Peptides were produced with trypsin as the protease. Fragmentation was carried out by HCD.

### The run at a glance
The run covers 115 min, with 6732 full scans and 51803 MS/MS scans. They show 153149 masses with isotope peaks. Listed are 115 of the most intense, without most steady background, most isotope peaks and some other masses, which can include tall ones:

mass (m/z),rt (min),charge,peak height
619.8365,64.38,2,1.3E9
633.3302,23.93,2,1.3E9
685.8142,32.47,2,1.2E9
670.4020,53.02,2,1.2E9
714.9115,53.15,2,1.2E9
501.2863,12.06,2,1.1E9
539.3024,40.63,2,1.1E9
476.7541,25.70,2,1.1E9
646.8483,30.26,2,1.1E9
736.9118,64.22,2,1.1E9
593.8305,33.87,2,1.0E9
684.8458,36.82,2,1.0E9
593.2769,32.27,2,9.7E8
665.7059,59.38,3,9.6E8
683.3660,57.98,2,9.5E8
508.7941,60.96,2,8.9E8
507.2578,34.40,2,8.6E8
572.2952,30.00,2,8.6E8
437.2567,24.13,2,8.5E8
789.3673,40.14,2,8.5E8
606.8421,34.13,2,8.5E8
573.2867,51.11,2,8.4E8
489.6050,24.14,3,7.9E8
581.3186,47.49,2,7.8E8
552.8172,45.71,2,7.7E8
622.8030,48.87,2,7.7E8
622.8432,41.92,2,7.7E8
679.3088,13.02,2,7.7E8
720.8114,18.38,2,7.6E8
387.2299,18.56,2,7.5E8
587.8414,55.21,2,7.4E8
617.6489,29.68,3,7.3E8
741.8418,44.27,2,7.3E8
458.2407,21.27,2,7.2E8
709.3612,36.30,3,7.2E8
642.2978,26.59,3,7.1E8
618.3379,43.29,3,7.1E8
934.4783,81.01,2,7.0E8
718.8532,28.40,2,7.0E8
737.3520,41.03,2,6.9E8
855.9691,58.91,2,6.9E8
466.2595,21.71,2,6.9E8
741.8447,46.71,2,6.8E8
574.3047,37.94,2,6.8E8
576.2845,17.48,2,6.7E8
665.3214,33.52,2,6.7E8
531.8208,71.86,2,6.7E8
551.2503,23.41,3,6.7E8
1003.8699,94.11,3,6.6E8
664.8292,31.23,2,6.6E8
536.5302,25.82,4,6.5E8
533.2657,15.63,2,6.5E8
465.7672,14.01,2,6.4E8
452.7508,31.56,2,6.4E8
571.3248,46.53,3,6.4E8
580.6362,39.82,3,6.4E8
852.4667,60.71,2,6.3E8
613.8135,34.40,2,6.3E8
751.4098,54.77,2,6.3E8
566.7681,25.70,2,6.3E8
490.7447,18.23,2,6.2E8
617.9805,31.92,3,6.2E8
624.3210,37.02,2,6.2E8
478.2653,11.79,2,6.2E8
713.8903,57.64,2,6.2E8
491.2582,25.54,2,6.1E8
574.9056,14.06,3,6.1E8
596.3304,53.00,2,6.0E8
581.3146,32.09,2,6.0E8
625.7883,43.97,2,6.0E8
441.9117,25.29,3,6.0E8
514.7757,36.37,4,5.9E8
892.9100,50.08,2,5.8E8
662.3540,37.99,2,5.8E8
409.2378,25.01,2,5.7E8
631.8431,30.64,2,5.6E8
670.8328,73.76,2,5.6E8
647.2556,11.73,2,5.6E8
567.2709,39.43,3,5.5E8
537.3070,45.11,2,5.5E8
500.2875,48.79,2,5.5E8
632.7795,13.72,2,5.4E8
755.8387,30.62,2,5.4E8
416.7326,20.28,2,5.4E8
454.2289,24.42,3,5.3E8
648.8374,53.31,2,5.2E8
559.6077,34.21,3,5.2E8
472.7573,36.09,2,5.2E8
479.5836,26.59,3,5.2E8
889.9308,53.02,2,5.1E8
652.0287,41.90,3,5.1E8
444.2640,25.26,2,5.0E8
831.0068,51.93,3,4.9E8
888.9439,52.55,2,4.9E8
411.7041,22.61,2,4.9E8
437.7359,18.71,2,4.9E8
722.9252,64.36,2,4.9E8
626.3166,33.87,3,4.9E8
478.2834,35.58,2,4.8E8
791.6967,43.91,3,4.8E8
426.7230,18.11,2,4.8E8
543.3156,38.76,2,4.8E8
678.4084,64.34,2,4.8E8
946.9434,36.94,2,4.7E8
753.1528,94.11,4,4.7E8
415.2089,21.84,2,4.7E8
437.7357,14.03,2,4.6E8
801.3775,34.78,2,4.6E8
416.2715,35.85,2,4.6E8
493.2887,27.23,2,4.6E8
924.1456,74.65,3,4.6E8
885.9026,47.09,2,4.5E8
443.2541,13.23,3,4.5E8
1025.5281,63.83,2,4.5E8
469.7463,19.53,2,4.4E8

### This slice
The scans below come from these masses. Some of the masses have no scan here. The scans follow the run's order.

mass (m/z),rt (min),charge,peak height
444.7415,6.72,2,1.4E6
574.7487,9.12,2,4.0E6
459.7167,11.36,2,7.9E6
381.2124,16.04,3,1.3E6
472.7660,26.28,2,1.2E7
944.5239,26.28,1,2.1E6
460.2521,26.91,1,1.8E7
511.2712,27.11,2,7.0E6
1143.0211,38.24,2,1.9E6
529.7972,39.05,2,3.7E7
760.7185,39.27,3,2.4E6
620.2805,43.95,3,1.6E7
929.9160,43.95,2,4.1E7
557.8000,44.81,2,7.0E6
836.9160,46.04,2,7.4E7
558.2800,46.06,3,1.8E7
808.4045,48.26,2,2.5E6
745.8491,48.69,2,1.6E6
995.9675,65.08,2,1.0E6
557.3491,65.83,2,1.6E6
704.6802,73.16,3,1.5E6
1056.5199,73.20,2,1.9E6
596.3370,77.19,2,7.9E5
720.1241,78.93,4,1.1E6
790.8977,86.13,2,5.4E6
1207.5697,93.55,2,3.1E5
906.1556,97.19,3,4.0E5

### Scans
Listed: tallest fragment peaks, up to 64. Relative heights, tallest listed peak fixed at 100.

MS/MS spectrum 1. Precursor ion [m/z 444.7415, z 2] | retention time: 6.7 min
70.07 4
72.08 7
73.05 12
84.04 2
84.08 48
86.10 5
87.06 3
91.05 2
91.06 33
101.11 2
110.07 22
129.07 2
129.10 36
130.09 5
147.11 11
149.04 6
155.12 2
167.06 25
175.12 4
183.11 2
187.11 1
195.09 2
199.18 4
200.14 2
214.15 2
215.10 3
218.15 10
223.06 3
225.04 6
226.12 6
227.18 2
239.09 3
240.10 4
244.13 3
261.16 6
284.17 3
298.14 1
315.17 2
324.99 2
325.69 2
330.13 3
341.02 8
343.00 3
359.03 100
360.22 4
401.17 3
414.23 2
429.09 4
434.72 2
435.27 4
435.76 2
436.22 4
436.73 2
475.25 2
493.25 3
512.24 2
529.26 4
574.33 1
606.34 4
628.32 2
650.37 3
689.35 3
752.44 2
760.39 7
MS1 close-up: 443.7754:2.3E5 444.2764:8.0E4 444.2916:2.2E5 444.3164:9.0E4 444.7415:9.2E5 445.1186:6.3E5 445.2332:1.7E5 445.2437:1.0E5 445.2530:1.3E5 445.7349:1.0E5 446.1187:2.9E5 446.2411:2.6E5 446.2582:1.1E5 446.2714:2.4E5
Best hit: KADVDVNK, probability 90%
Annotation: 72.08 -> Imm-V | 84.08 -> Imm-K-NH3 | 87.06 -> Imm-N | 101.11 -> a1 | 129.10 -> y1-H2O | 130.09 -> y1-NH3 | 147.11 -> y1 | 183.11 -> b2-NH3 | 200.14 -> b2 | 244.13 -> y2-NH3 | 261.16 -> y2 | 298.14 -> b3-NH3 | 315.17 -> b3 | 360.22 -> y3 | 414.23 -> b4 | 475.25 -> y4 | 512.24 -> b5-NH3 | 529.26 -> b5 | 574.33 -> y5 | 628.32 -> b6 | 689.35 -> y6 | 760.39 -> y7

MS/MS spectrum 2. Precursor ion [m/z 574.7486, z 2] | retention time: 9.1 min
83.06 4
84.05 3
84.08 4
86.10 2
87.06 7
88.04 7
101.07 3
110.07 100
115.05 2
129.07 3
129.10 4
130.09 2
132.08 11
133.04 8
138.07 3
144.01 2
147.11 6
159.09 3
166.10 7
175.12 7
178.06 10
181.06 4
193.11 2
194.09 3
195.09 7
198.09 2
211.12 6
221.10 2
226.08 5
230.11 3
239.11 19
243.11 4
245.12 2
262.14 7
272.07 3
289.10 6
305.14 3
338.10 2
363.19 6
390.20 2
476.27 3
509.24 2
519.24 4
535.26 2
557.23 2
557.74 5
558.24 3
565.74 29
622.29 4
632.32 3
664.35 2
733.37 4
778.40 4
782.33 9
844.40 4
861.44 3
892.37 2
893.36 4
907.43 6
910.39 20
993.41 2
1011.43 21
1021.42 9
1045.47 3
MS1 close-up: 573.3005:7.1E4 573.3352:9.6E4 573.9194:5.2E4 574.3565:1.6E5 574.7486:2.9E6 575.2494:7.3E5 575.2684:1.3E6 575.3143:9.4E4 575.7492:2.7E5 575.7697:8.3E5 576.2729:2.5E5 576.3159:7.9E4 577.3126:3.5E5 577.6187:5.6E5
Best hit: HTQC(cam)SSWSR, probability 99%
Annotation: 84.05 -> Imm-Q-NH3 | 101.07 -> Imm-Q | 110.07 -> Imm-H | 133.04 -> Imm-C(cam) | 159.09 -> Imm-W | 175.12 -> y1 | 211.12 -> a2 | 221.10 -> b2-H2O | 230.11 -> int. TQ | 239.11 -> b2 | 245.12 -> y2-NH3 | 289.10 -> int. QC(cam) | 535.26 -> y4 | 565.74 -> prec-H2O^2 | 622.29 -> y5 | 782.33 -> y6 | 892.37 -> y7-H2O | 893.36 -> y7-NH3 | 910.39 -> y7 | 1011.43 -> y8

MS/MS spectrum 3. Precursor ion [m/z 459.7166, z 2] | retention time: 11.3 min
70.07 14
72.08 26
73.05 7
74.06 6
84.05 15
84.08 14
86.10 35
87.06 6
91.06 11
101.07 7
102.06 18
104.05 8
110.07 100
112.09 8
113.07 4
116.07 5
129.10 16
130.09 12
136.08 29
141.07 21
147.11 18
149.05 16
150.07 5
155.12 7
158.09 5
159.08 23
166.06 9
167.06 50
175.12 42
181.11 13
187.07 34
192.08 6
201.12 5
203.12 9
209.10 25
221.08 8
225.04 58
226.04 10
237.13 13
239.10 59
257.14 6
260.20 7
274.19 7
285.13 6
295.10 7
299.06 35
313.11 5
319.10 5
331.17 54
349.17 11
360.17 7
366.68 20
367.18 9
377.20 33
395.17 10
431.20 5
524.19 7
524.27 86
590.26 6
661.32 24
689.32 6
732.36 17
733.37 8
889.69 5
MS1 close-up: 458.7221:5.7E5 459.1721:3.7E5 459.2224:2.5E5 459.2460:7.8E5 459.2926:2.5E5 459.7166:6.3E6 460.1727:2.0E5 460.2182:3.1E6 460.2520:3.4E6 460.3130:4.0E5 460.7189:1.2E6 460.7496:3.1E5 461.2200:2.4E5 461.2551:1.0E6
Best hit: no reliable match

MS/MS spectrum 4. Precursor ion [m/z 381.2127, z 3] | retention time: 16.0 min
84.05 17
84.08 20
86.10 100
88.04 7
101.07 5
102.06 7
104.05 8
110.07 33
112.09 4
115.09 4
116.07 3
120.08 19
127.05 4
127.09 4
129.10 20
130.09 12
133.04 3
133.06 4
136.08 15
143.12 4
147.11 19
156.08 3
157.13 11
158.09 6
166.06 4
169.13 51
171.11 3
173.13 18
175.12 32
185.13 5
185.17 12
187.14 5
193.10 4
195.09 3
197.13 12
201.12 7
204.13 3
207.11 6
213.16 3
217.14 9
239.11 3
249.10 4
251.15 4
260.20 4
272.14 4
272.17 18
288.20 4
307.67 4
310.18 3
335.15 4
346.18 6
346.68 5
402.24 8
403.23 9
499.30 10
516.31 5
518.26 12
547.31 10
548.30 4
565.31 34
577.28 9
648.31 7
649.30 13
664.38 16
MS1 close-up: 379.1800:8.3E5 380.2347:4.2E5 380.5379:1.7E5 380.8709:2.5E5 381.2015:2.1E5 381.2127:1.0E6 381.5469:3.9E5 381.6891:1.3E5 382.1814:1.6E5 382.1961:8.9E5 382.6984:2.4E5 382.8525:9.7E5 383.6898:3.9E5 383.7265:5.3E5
Best hit: unidentified

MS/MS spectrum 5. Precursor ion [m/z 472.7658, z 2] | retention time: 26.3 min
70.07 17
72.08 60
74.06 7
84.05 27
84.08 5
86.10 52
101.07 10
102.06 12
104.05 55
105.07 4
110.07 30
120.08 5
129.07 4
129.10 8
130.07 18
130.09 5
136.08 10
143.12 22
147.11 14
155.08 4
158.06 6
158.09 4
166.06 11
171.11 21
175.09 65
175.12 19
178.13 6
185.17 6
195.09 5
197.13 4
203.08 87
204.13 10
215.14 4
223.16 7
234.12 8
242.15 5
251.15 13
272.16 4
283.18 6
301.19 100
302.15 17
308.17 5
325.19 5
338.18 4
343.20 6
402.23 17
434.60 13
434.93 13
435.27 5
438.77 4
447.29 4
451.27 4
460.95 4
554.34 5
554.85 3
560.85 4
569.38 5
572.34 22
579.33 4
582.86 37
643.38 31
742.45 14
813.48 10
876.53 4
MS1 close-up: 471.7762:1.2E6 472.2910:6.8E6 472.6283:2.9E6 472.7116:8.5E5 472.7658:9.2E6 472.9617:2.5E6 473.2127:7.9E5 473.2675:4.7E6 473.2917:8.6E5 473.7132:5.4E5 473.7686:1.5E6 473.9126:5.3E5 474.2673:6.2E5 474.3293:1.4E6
Best hit: MAVAGLTPGK, probability 99%
Annotation: 70.07 -> Imm-P | 72.08 -> Imm-V | 74.06 -> Imm-T | 84.08 -> Imm-K-NH3 | 86.10 -> Imm-L/I | 101.07 -> int. AG-CO | 104.05 -> Imm-M | 129.07 -> int. AG | 129.10 -> y1-H2O | 130.09 -> y1-NH3 | 143.12 -> int. AV-CO | 147.11 -> y1 | 155.08 -> int. PG | 171.11 -> int. AV | 175.09 -> a2 | 197.13 -> int. LT-H2O | 203.08 -> b2 | 204.13 -> y2 | 215.14 -> int. LT | 242.15 -> int. AVA | 272.16 -> int. GLT | 283.18 -> y3-H2O | 301.19 -> y3 | 302.15 -> b3 | 343.20 -> int. AGLT | 402.23 -> y4 | 572.34 -> y6 | 643.38 -> y7 | 742.45 -> y8 | 813.48 -> y9

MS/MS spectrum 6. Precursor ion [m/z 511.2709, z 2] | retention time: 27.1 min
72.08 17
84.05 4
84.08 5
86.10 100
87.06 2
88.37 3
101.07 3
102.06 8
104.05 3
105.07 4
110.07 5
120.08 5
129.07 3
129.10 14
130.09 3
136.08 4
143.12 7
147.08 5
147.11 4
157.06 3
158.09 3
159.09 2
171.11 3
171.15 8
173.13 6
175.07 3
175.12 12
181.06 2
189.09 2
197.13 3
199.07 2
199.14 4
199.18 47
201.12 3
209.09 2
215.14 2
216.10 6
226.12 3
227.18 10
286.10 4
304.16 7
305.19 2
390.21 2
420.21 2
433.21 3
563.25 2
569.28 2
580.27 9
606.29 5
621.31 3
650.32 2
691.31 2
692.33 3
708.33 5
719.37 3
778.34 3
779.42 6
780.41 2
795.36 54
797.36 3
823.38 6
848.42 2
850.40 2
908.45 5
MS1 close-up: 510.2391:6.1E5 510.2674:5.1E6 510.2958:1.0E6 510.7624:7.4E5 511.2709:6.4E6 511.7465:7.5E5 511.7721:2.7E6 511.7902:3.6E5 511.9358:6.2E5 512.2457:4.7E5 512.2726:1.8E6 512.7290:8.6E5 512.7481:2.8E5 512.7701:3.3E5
Best hit: LISQFEER, probability 99%
Annotation: 84.05 -> Imm-E-H2O | 86.10 -> Imm-L/I | 101.07 -> Imm-Q | 102.06 -> Imm-E | 120.08 -> Imm-F | 158.09 -> y1-NH3 | 173.13 -> int. IS-CO | 175.12 -> y1 | 199.18 -> a2 | 201.12 -> int. IS | 216.10 -> int. SQ | 227.18 -> b2 | 304.16 -> y2 | 433.21 -> y3 | 563.25 -> y4-NH3 | 580.27 -> y4 | 691.31 -> y5-NH3 | 708.33 -> y5 | 778.34 -> y6-NH3 | 795.36 -> y6 | 908.45 -> y7
Likely also present: SSEIWDSAK [z=2] - 147.11 -> y1 | 175.07 -> b2 | 420.21 -> y4 | 606.29 -> y5 | 719.37 -> y6 | 848.42 -> y7

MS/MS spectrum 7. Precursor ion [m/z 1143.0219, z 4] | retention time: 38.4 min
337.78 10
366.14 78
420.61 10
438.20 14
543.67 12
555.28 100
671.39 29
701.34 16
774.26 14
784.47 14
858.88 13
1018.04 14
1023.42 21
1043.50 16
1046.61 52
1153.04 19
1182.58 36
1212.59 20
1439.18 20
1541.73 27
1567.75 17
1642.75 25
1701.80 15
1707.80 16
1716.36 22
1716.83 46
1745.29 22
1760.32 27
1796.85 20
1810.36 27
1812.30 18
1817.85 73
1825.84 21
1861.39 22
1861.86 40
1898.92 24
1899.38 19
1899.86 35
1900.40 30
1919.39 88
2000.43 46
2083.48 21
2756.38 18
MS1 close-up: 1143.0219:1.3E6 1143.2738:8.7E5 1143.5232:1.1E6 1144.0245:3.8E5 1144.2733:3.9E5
Best hit: not identified

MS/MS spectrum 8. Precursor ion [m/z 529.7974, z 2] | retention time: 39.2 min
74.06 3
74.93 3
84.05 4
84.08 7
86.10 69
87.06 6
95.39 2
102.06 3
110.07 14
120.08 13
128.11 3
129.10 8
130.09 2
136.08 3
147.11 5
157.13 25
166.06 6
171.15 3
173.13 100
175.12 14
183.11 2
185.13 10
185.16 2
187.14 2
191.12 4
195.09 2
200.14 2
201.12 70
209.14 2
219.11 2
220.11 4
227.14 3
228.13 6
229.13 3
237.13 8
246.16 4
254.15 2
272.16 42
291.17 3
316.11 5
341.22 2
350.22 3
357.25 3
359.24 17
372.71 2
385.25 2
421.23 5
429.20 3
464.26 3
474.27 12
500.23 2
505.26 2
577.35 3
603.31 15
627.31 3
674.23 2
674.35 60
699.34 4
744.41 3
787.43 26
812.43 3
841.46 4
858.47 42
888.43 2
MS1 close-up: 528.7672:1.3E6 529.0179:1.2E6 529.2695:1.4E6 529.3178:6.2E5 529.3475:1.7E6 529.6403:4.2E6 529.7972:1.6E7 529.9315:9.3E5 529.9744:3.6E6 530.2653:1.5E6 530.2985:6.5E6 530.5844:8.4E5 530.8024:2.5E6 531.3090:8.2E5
Best hit: SLAIGAPTGSGK, probability 75%
Annotation: 74.06 -> Imm-T | 84.08 -> Imm-K-NH3 | 86.10 -> Imm-L/I | 129.10 -> y1-H2O | 130.09 -> y1-NH3 | 147.11 -> y1 | 157.13 -> int. LA-CO | 173.13 -> a2 | 183.11 -> b2-H2O | 185.13 -> int. LA | 201.12 -> b2 | 254.15 -> b3-H2O | 272.16 -> b3 | 291.17 -> y3 | 357.25 -> a4 | 385.25 -> b4 | 674.35 -> y8 | 787.43 -> y9 | 858.47 -> y10

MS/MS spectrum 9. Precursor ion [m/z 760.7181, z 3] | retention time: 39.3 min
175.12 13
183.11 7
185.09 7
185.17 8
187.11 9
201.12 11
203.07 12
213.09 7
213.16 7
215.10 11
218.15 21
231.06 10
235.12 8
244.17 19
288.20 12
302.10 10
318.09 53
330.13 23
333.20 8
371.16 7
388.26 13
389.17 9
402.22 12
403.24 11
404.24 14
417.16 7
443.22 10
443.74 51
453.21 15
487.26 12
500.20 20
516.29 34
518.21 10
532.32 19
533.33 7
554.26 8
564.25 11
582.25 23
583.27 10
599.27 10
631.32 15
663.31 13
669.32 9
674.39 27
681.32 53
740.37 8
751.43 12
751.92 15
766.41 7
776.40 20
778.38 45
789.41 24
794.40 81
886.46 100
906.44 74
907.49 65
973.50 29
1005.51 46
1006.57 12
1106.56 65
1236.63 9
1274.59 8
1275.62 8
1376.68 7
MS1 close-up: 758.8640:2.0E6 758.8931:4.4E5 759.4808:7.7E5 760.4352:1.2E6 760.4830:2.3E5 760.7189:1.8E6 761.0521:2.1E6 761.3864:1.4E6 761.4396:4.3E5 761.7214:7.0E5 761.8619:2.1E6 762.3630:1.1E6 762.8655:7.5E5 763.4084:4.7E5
Best hit: EVSHEVIIVDDASPDGTQGIAK, probability 99%
Annotation: 185.09 -> int. SP | 185.17 -> int. VI-CO | 187.11 -> int. VS | 201.12 -> a2 | 203.07 -> int. DD-CO | 213.09 -> int. PD | 213.16 -> int. VI | 215.10 -> int. VD | 218.15 -> y2 | 231.06 -> int. DD | 302.10 -> int. DDA | 330.13 -> int. VDD | 388.26 -> y4 | 443.22 -> int. IVDD | 443.74 -> y9^2 | 453.21 -> b4 | 487.26 -> y10^2 | 564.25 -> b5-H2O | 582.25 -> b5 | 663.31 -> b6-H2O | 674.39 -> y7 | 681.32 -> b6 | 776.40 -> b7-H2O | 789.41 -> y8 | 794.40 -> b7 | 886.46 -> y9 | 907.49 -> b8 | 973.50 -> y10 | 1006.57 -> b9 | 1236.63 -> b11 | 1274.59 -> y13 | 1376.68 -> b13-H2O

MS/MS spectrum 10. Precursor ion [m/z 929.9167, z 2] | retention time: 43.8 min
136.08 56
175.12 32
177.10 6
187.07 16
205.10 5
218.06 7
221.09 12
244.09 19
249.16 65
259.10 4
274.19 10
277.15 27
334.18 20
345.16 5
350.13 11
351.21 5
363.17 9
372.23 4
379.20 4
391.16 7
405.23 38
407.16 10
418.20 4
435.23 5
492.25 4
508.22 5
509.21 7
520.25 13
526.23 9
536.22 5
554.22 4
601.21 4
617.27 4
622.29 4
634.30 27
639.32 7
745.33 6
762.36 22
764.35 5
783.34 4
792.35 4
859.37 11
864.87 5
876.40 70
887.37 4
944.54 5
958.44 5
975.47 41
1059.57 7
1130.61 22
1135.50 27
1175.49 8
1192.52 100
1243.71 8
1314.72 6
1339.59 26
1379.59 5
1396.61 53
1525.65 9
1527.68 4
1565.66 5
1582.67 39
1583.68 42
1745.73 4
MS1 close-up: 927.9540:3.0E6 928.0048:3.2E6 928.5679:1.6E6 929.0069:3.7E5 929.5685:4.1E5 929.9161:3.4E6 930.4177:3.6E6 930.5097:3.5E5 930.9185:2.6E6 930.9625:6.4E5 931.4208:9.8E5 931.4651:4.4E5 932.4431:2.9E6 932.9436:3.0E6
Best hit: IYGEGFGC(cam)VNQNDMVR, probability 99%
Annotation: 136.08 -> Imm-Y | 175.12 -> y1 | 177.10 -> int. GF-CO | 187.07 -> int. GE | 205.10 -> int. GF | 218.06 -> int. GC(cam) | 221.09 -> int. YG | 244.09 -> int. GEG | 249.16 -> a2 | 274.19 -> y2 | 277.15 -> b2 | 334.18 -> b3 | 350.13 -> int. YGE | 391.16 -> int. GEGF | 405.23 -> y3 | 407.16 -> int. YGEG | 520.25 -> y4 | 617.27 -> y5-NH3 | 634.30 -> y5 | 745.33 -> y6-NH3 | 762.36 -> y6 | 859.37 -> y7-NH3 | 876.40 -> y7 | 958.44 -> y8-NH3 | 975.47 -> y8 | 1135.50 -> y9 | 1175.49 -> y10-NH3 | 1192.52 -> y10 | 1379.59 -> y12-NH3 | 1396.61 -> y12 | 1525.65 -> y13 | 1565.66 -> y14-NH3 | 1582.67 -> y14 | 1583.68 -> y14 isotope | 1745.73 -> y15

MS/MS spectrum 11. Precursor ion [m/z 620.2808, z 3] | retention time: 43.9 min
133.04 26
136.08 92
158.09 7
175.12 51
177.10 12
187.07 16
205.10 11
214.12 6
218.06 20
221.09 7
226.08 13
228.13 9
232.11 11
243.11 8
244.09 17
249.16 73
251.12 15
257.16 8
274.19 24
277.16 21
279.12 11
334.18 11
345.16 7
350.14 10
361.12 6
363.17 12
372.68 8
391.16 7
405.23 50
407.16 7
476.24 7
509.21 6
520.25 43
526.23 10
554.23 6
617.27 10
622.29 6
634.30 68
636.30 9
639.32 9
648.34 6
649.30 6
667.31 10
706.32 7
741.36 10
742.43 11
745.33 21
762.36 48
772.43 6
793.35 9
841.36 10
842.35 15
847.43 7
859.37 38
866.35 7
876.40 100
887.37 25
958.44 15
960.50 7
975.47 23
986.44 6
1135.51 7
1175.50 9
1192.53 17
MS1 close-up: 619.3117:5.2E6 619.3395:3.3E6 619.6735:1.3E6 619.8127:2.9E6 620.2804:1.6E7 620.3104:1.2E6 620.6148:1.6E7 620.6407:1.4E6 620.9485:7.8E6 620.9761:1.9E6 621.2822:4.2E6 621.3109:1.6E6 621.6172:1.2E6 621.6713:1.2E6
Same neutral mass as scan 10, in a different charge state and at about the same time. Recurring here: scan 10's y3, y4, y5, y6, y7, y8, y9 and y10.
Best hit: IYGEGFGC(cam)VNQNDMVR, probability 99%
Annotation: 133.04 -> Imm-C(cam) | 136.08 -> Imm-Y | 158.09 -> y1-NH3 | 175.12 -> y1 | 177.10 -> int. GF-CO | 187.07 -> int. GE | 205.10 -> int. GF | 214.12 -> int. VN | 218.06 -> int. GC(cam) | 221.09 -> int. YG | 226.08 -> int. GEG-H2O | 243.11 -> int. NQ | 244.09 -> int. GEG | 249.16 -> a2 | 257.16 -> y2-NH3 | 274.19 -> y2 | 277.16 -> b2 | 334.18 -> b3 | 350.14 -> int. YGE | 361.12 -> int. NDM | 372.68 -> y6-H2O^2 | 391.16 -> int. GEGF | 405.23 -> y3 | 407.16 -> int. YGEG | 520.25 -> y4 | 617.27 -> y5-NH3 | 634.30 -> y5 | 639.32 -> a6 | 649.30 -> b6-H2O | 667.31 -> b6 | 706.32 -> b7-H2O | 745.33 -> y6-NH3 | 762.36 -> y6 | 859.37 -> y7-NH3 | 866.35 -> b8-H2O | 876.40 -> y7 | 958.44 -> y8-NH3 | 975.47 -> y8 | 1135.51 -> y9 | 1175.50 -> y10-NH3 | 1192.53 -> y10

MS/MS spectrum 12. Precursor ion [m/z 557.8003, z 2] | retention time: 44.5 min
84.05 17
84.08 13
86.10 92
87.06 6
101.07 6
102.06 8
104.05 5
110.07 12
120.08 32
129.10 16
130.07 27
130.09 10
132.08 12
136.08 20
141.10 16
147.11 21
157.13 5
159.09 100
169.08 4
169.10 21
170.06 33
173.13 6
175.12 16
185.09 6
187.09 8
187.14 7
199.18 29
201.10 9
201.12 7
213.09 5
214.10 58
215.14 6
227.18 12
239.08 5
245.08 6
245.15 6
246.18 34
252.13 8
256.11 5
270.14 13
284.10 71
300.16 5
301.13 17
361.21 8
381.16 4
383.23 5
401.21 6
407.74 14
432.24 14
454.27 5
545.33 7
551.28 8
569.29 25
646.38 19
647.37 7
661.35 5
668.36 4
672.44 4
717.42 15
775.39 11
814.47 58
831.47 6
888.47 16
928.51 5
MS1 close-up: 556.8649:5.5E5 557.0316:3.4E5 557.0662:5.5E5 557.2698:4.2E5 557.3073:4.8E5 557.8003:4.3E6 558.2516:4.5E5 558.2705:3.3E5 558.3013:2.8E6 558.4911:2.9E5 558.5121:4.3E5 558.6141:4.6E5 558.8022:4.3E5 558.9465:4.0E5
Best hit: WNPATLADVK, probability 99%
Annotation: 84.08 -> Imm-K-NH3 | 86.10 -> Imm-L/I | 87.06 -> Imm-N | 129.10 -> y1-H2O | 130.09 -> y1-NH3 | 141.10 -> int. PA-CO | 147.11 -> y1 | 159.09 -> Imm-W | 169.10 -> int. PA | 187.14 -> int. TL-CO | 215.14 -> int. TL | 246.18 -> y2 | 252.13 -> int. PAT-H2O | 270.14 -> int. PAT | 284.10 -> b2-NH3 | 300.16 -> int. LAD | 301.13 -> b2 | 361.21 -> y3 | 381.16 -> b3-NH3 | 383.23 -> int. PATL | 401.21 -> int. TLAD | 407.74 -> y8^2 | 432.24 -> y4 | 454.27 -> int. PATLA | 545.33 -> y5 | 569.29 -> int. PATLAD | 646.38 -> y6 | 717.42 -> y7 | 814.47 -> y8 | 928.51 -> y9

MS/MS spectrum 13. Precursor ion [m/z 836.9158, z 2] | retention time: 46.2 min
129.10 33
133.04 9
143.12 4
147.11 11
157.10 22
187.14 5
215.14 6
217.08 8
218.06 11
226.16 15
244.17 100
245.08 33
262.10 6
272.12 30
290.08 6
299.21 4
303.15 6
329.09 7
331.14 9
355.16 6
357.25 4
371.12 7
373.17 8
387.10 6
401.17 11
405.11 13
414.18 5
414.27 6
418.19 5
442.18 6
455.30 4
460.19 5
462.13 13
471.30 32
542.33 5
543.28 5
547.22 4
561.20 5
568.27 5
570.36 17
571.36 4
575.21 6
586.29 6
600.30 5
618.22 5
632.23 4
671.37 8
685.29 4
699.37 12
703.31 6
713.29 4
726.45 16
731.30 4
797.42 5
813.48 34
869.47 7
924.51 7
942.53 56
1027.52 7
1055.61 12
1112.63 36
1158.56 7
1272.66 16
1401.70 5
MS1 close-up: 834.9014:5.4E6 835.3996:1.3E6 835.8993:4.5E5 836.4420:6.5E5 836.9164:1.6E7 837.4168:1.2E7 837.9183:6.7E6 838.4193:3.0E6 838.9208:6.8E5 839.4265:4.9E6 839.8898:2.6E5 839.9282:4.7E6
Best hit: GVDEC(cam)GIESGVVGGIPK, probability 99%
Annotation: 129.10 -> a2 | 133.04 -> Imm-C(cam) | 147.11 -> y1 | 157.10 -> b2 | 217.08 -> int. ES | 218.06 -> int. C(cam)G | 226.16 -> y2-H2O | 244.17 -> y2 | 245.08 -> int. DE | 272.12 -> b3 | 290.08 -> int. EC(cam) | 331.14 -> int. C(cam)GI | 357.25 -> y3 | 373.17 -> a4 | 387.10 -> int. DEC(cam)-H2O | 401.17 -> b4 | 405.11 -> int. DEC(cam) | 414.27 -> y4 | 460.19 -> int. EC(cam)GI | 462.13 -> int. DEC(cam)G | 471.30 -> y5 | 561.20 -> b5 | 570.36 -> y6 | 618.22 -> b6 | 703.31 -> a7 | 713.29 -> b7-H2O | 726.45 -> y8 | 731.30 -> b7 | 813.48 -> y9 | 924.51 -> y10-H2O | 942.53 -> y10 | 1055.61 -> y11 | 1112.63 -> y12 | 1272.66 -> y13 | 1401.70 -> y14

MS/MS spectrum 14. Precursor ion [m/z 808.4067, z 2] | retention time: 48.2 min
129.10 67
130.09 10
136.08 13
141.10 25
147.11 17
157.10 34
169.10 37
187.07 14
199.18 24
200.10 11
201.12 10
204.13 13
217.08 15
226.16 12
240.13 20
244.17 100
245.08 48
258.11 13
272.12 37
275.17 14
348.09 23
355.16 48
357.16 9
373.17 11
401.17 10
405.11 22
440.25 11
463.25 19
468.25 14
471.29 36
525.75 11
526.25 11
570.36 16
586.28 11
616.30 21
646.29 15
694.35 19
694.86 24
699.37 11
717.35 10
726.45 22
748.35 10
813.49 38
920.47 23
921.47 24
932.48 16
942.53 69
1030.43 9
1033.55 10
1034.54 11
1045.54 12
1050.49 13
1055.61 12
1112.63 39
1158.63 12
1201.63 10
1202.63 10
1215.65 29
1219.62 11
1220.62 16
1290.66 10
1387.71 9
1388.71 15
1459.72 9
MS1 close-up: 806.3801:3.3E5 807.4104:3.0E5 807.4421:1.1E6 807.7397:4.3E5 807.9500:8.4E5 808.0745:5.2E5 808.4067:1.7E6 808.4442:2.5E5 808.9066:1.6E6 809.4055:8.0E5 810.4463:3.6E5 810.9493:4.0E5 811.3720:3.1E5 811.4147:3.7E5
Relative to scan 13, the neutral mass is about 57.02 Da lighter. The peaks in common include scan 13's y2, y5, y6, y8, y9, y10, y11 and y12. Moved by the same mass: scan 13's y13 to 1215.65.
Best hit: GVDECGIESGVVGGIPK, probability 99%
Annotation: 129.10 -> a2 | 130.09 -> y1-NH3 | 147.11 -> y1 | 157.10 -> b2 | 217.08 -> int. ES | 226.16 -> y2-H2O | 244.17 -> y2 | 245.08 -> int. DE | 272.12 -> b3 | 348.09 -> int. DEC | 373.17 -> a4 | 401.17 -> b4 | 405.11 -> int. DECG | 463.25 -> y10-NH3^2 | 471.29 -> y5 | 570.36 -> y6 | 726.45 -> y8 | 813.49 -> y9 | 942.53 -> y10 | 1055.61 -> y11 | 1112.63 -> y12 | 1215.65 -> y13 | 1459.72 -> y15

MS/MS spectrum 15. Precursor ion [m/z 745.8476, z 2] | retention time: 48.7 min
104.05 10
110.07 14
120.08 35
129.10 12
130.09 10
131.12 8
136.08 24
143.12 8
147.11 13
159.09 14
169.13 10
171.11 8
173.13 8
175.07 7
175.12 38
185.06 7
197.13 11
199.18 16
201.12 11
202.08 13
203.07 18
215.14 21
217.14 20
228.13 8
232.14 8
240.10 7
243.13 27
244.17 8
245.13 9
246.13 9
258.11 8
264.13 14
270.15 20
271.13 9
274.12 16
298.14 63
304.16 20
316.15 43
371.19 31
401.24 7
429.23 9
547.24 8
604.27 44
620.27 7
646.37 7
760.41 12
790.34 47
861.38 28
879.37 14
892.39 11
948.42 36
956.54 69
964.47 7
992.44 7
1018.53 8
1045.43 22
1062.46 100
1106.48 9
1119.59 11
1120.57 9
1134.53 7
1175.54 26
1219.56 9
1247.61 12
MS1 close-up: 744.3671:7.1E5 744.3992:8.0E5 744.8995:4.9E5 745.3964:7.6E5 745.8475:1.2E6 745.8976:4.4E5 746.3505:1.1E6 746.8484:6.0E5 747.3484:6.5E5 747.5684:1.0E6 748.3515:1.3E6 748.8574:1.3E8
Best hit: not identified

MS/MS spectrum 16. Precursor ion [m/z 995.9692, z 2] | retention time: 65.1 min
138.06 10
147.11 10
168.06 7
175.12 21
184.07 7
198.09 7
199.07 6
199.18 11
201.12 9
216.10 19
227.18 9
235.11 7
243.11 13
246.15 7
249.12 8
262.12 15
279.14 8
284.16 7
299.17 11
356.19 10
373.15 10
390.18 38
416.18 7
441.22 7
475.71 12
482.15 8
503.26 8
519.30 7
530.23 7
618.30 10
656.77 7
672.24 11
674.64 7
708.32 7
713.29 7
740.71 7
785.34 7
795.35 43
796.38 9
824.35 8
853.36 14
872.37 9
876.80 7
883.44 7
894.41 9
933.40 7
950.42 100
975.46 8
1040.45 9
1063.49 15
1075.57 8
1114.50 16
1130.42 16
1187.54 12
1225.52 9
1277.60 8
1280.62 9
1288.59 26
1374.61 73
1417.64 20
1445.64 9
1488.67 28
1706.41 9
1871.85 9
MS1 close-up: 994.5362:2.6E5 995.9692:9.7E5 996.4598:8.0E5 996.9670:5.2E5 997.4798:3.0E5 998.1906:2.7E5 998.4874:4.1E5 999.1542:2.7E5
Best hit: FNQIAETFEDYNC(cam)LVK, probability 99%
Annotation: 147.11 -> y1 | 262.12 -> b2 | 356.19 -> int. NQI | 373.15 -> b3-NH3 | 390.18 -> b3 | 503.26 -> b4 | 519.30 -> y4 | 894.41 -> y7-NH3 | 1063.49 -> b9-NH3 | 1187.54 -> y9 | 1288.59 -> y10 | 1417.64 -> y11 | 1488.67 -> y12

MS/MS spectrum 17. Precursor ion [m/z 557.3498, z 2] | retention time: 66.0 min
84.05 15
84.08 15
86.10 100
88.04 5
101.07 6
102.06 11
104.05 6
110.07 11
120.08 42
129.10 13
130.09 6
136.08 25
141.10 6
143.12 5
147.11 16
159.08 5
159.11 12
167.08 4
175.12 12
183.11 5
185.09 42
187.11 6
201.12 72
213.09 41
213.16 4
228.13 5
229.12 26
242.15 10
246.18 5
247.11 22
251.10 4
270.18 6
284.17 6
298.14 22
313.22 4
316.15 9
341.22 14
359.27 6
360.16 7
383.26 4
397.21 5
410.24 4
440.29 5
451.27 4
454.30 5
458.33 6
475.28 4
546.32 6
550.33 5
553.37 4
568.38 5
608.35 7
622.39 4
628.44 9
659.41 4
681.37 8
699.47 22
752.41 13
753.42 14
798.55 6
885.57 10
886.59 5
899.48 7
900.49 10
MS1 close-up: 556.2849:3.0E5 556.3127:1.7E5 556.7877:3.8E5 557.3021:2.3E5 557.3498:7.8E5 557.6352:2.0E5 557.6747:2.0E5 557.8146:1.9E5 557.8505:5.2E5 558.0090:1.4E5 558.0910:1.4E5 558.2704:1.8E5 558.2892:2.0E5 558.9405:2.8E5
Best hit: DLSVAGLVIVK, probability 99%
Annotation: 84.08 -> Imm-K-NH3 | 86.10 -> Imm-L/I | 88.04 -> a1 | 129.10 -> y1-H2O | 130.09 -> y1-NH3 | 147.11 -> y1 | 159.11 -> int. SV-CO | 187.11 -> int. SV | 201.12 -> a2 | 213.16 -> int. LV | 228.13 -> int. VAG | 229.12 -> b2 | 242.15 -> int. AGL | 246.18 -> y2 | 270.18 -> int. GLV | 298.14 -> b3-H2O | 316.15 -> b3 | 341.22 -> int. VAGL | 359.27 -> y3 | 383.26 -> int. GLVI | 397.21 -> b4-H2O | 458.33 -> y4 | 628.44 -> y6 | 699.47 -> y7 | 798.55 -> y8 | 885.57 -> y9

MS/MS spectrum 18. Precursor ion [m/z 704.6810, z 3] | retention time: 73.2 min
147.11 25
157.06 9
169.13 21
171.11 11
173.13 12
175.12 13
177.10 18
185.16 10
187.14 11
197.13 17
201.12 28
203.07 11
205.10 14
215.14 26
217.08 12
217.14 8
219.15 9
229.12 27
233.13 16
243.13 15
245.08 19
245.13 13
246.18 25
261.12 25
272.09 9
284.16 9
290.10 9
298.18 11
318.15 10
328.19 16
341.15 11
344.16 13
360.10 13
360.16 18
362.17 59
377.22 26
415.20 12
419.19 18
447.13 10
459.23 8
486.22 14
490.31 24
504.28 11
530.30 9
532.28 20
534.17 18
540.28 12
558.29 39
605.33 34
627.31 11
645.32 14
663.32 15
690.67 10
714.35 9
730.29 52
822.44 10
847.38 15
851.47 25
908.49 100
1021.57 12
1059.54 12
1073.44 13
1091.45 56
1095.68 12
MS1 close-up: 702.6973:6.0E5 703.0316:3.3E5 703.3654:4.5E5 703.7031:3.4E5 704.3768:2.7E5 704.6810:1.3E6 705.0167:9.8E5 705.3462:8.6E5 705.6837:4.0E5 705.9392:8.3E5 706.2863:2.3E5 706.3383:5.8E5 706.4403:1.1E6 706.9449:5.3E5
Best hit: PYTPVSSDEDLGFVDLMVK, probability 99%
Annotation: 147.11 -> y1 | 169.13 -> int. PV-CO | 171.11 -> int. LG | 177.10 -> int. GF-CO | 197.13 -> int. PV | 201.12 -> int. DL-CO | 203.07 -> int. SD | 205.10 -> int. GF | 217.08 -> int. DE-CO | 217.14 -> int. LM-CO | 229.12 -> int. DL | 233.13 -> a2 | 245.08 -> int. DE | 245.13 -> int. LM | 246.18 -> y2 | 261.12 -> b2 | 272.09 -> int. SSD-H2O | 284.16 -> int. PVS | 290.10 -> int. SSD | 298.18 -> int. TPV | 328.19 -> int. VDL | 344.16 -> b3-H2O | 360.10 -> int. DED | 360.16 -> int. DLM | 362.17 -> b3 | 377.22 -> y3 | 419.19 -> int. GFVD | 447.13 -> int. SDED | 459.23 -> b4 | 486.22 -> int. PVSSD | 490.31 -> y4 | 530.30 -> a5 | 540.28 -> b5-H2O | 558.29 -> b5 | 605.33 -> y5 | 627.31 -> b6-H2O | 645.32 -> b6 | 714.35 -> b7-H2O | 847.38 -> b8 | 851.47 -> y7 | 908.49 -> y8 | 1021.57 -> y9 | 1073.44 -> b10-H2O | 1091.45 -> b10

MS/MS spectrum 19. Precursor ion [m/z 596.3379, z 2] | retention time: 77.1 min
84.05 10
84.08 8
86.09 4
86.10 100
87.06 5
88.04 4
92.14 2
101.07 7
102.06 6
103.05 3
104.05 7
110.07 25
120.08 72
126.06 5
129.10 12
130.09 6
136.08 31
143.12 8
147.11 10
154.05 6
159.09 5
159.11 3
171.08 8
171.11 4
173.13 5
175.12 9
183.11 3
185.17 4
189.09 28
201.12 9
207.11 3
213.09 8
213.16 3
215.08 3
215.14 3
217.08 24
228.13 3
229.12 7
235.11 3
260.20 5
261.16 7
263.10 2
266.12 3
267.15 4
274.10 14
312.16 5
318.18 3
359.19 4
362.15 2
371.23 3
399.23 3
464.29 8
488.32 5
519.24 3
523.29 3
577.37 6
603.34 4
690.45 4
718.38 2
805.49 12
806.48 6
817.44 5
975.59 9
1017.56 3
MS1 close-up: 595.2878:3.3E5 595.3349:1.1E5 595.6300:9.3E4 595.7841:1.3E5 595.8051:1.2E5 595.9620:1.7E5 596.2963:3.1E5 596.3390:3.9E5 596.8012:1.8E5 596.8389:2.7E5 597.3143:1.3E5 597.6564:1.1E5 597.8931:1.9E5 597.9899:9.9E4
Best hit: SEGIDLLGFLK, probability 99%
Annotation: 84.05 -> Imm-E-H2O | 84.08 -> Imm-K-NH3 | 86.10 -> Imm-L/I | 88.04 -> Imm-D | 102.06 -> Imm-E | 120.08 -> Imm-F | 129.10 -> y1-H2O | 130.09 -> y1-NH3 | 143.12 -> int. GI-CO | 147.11 -> y1 | 171.11 -> int. GI | 189.09 -> a2 | 201.12 -> int. ID-CO | 217.08 -> b2 | 229.12 -> int. ID | 260.20 -> y2 | 274.10 -> b3 | 399.23 -> int. GIDL | 464.29 -> y4 | 577.37 -> y5 | 690.45 -> y6 | 805.49 -> y7 | 975.59 -> y9

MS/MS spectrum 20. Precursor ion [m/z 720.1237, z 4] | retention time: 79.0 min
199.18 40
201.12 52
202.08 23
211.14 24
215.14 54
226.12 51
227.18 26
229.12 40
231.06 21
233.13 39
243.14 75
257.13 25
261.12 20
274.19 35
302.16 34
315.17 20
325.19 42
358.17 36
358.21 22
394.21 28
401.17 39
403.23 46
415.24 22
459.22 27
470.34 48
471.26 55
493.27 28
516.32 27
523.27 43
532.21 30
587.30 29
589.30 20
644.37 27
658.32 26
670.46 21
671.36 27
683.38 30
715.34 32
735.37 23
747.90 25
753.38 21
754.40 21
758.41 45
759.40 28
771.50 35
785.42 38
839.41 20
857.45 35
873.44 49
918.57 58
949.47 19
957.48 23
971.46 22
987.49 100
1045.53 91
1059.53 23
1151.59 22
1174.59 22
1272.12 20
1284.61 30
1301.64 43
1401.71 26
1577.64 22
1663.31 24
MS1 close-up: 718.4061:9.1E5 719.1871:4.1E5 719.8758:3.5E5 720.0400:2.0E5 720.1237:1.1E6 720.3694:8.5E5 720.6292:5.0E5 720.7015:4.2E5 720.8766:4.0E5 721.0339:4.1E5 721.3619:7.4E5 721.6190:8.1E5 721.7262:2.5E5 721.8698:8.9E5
Best hit: NPDFLAGPTEQQTC(cam)QSAIFTSLPILK via the M+1 peak, probability 85%
Annotation: 470.34 -> y4 | 658.32 -> b6 | 670.46 -> y6 | 715.34 -> b7 | 771.50 -> y7 | 918.57 -> y8

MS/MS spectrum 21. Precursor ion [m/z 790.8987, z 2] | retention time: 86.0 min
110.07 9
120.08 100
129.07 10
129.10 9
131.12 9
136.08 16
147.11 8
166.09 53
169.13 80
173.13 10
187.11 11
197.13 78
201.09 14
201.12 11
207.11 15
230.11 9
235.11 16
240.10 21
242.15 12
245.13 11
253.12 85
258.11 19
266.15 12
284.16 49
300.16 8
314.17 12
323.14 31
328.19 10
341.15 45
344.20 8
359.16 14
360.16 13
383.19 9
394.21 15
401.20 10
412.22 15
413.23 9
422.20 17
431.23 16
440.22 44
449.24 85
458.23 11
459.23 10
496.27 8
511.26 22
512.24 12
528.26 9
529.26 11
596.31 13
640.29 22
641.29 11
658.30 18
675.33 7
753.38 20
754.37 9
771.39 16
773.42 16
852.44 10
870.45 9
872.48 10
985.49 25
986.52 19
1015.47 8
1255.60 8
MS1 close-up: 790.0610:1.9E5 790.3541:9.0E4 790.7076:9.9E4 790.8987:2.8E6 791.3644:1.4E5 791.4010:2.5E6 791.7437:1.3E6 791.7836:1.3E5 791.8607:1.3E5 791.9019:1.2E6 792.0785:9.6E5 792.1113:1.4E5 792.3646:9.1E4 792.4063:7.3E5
Best hit: EQTVAELVDFPVSF, probability 99%
Annotation: 120.08 -> Imm-F | 166.09 -> y1 | 169.13 -> int. PV-CO | 173.13 -> int. TV-CO | 187.11 -> int. VS | 197.13 -> int. PV | 201.09 -> int. AE | 201.12 -> int. TV | 230.11 -> a2 | 235.11 -> y2-H2O | 240.10 -> b2-H2O | 245.13 -> int. FP | 253.12 -> y2 | 258.11 -> b2 | 266.15 -> int. PVS-H2O | 284.16 -> int. PVS | 300.16 -> int. VAE | 314.17 -> int. AEL | 328.19 -> int. LVD | 341.15 -> b3-H2O | 344.20 -> int. FPV | 359.16 -> b3 | 360.16 -> int. DFP | 401.20 -> int. TVAE | 431.23 -> y4-H2O | 440.22 -> b4-H2O | 449.24 -> y4 | 459.23 -> int. VDFP | 511.26 -> b5-H2O | 529.26 -> b5 | 596.31 -> y5 | 640.29 -> b6-H2O | 658.30 -> b6 | 753.38 -> b7-H2O | 771.39 -> b7 | 852.44 -> b8-H2O | 870.45 -> b8 | 985.49 -> b9

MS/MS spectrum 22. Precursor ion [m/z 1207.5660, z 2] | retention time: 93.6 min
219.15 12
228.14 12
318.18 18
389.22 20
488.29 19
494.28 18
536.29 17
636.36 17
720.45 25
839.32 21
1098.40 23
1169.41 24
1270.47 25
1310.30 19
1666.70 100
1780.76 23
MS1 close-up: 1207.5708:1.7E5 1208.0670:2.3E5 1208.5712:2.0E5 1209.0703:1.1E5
Best hit: FVAGFLLPWLTAGSDSDEMDDK, probability 90%
Annotation: 219.15 -> a2 | 228.14 -> int. VAG | 318.18 -> b3 | 839.32 -> y7 | 1098.40 -> y10 | 1169.41 -> y11 | 1270.47 -> y12 | 1666.70 -> y15

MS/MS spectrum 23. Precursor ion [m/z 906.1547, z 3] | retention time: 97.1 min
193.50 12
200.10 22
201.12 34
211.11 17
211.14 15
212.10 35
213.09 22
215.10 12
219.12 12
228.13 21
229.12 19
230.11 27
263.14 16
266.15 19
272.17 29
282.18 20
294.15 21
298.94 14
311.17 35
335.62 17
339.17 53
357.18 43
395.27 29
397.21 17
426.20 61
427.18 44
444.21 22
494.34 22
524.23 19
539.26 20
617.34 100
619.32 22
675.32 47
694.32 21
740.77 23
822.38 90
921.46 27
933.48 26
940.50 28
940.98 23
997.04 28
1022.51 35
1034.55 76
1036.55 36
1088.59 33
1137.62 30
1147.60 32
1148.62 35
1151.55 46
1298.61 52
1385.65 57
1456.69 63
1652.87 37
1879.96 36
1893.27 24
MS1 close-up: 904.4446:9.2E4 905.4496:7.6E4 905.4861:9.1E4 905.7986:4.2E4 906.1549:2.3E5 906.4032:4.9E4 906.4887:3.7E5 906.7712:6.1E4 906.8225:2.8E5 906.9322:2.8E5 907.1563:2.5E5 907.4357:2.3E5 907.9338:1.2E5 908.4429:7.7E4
Best hit: QTVDPLALVQTFQQLTGMKPEMLK, probability 90%
Annotation: 212.10 -> b2-H2O | 213.09 -> b2-NH3 | 230.11 -> b2 | 282.18 -> int. PLA | 311.17 -> b3-H2O | 395.27 -> int. PLAL | 397.21 -> int. DPLA | 426.20 -> b4-H2O | 427.18 -> b4-NH3 | 444.21 -> b4 | 494.34 -> int. PLALV | 524.23 -> b5-NH3 | 617.34 -> y5 | 933.48 -> y8 | 1034.55 -> y9 | 1088.59 -> y19^2 | 1147.60 -> y10 | 1148.62 -> b11-H2O
Likely also present: EVQASFETVFGGNWNK [z=2] - 229.12 -> b2 | 357.18 -> b3 | 675.32 -> y6 | 921.46 -> y8 | 1022.51 -> y9 | 1151.55 -> y10 | 1298.61 -> y11 | 1385.65 -> y12 | 1456.69 -> y13

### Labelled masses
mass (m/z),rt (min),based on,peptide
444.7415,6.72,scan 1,KADVDVNK
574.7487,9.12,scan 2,HTQC(cam)SSWSR
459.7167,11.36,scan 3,no label
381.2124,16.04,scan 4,no label
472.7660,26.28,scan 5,MAVAGLTPGK
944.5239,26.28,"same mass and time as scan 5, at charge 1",MAVAGLTPGK
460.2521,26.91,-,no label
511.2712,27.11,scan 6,LISQFEER
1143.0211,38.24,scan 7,no label
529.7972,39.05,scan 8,SLAIGAPTGSGK (uncertain)
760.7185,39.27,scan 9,EVSHEVIIVDDASPDGTQGIAK
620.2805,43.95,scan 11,IYGEGFGC(cam)VNQNDMVR
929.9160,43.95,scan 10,IYGEGFGC(cam)VNQNDMVR
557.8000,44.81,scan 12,WNPATLADVK
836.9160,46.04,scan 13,GVDEC(cam)GIESGVVGGIPK
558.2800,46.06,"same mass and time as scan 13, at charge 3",GVDEC(cam)GIESGVVGGIPK
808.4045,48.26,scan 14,GVDECGIESGVVGGIPK
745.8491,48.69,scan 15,no label
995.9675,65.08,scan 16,FNQIAETFEDYNC(cam)LVK
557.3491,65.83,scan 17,DLSVAGLVIVK
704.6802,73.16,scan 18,PYTPVSSDEDLGFVDLMVK
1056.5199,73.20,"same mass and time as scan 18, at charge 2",PYTPVSSDEDLGFVDLMVK
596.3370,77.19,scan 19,SEGIDLLGFLK
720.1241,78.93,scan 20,NPDFLAGPTEQQTC(cam)QSAIFTSLPILK via the M+1 peak
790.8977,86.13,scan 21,EQTVAELVDFPVSF
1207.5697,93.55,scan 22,FVAGFLLPWLTAGSDSDEMDDK
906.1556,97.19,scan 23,QTVDPLALVQTFQQLTGMKPEMLK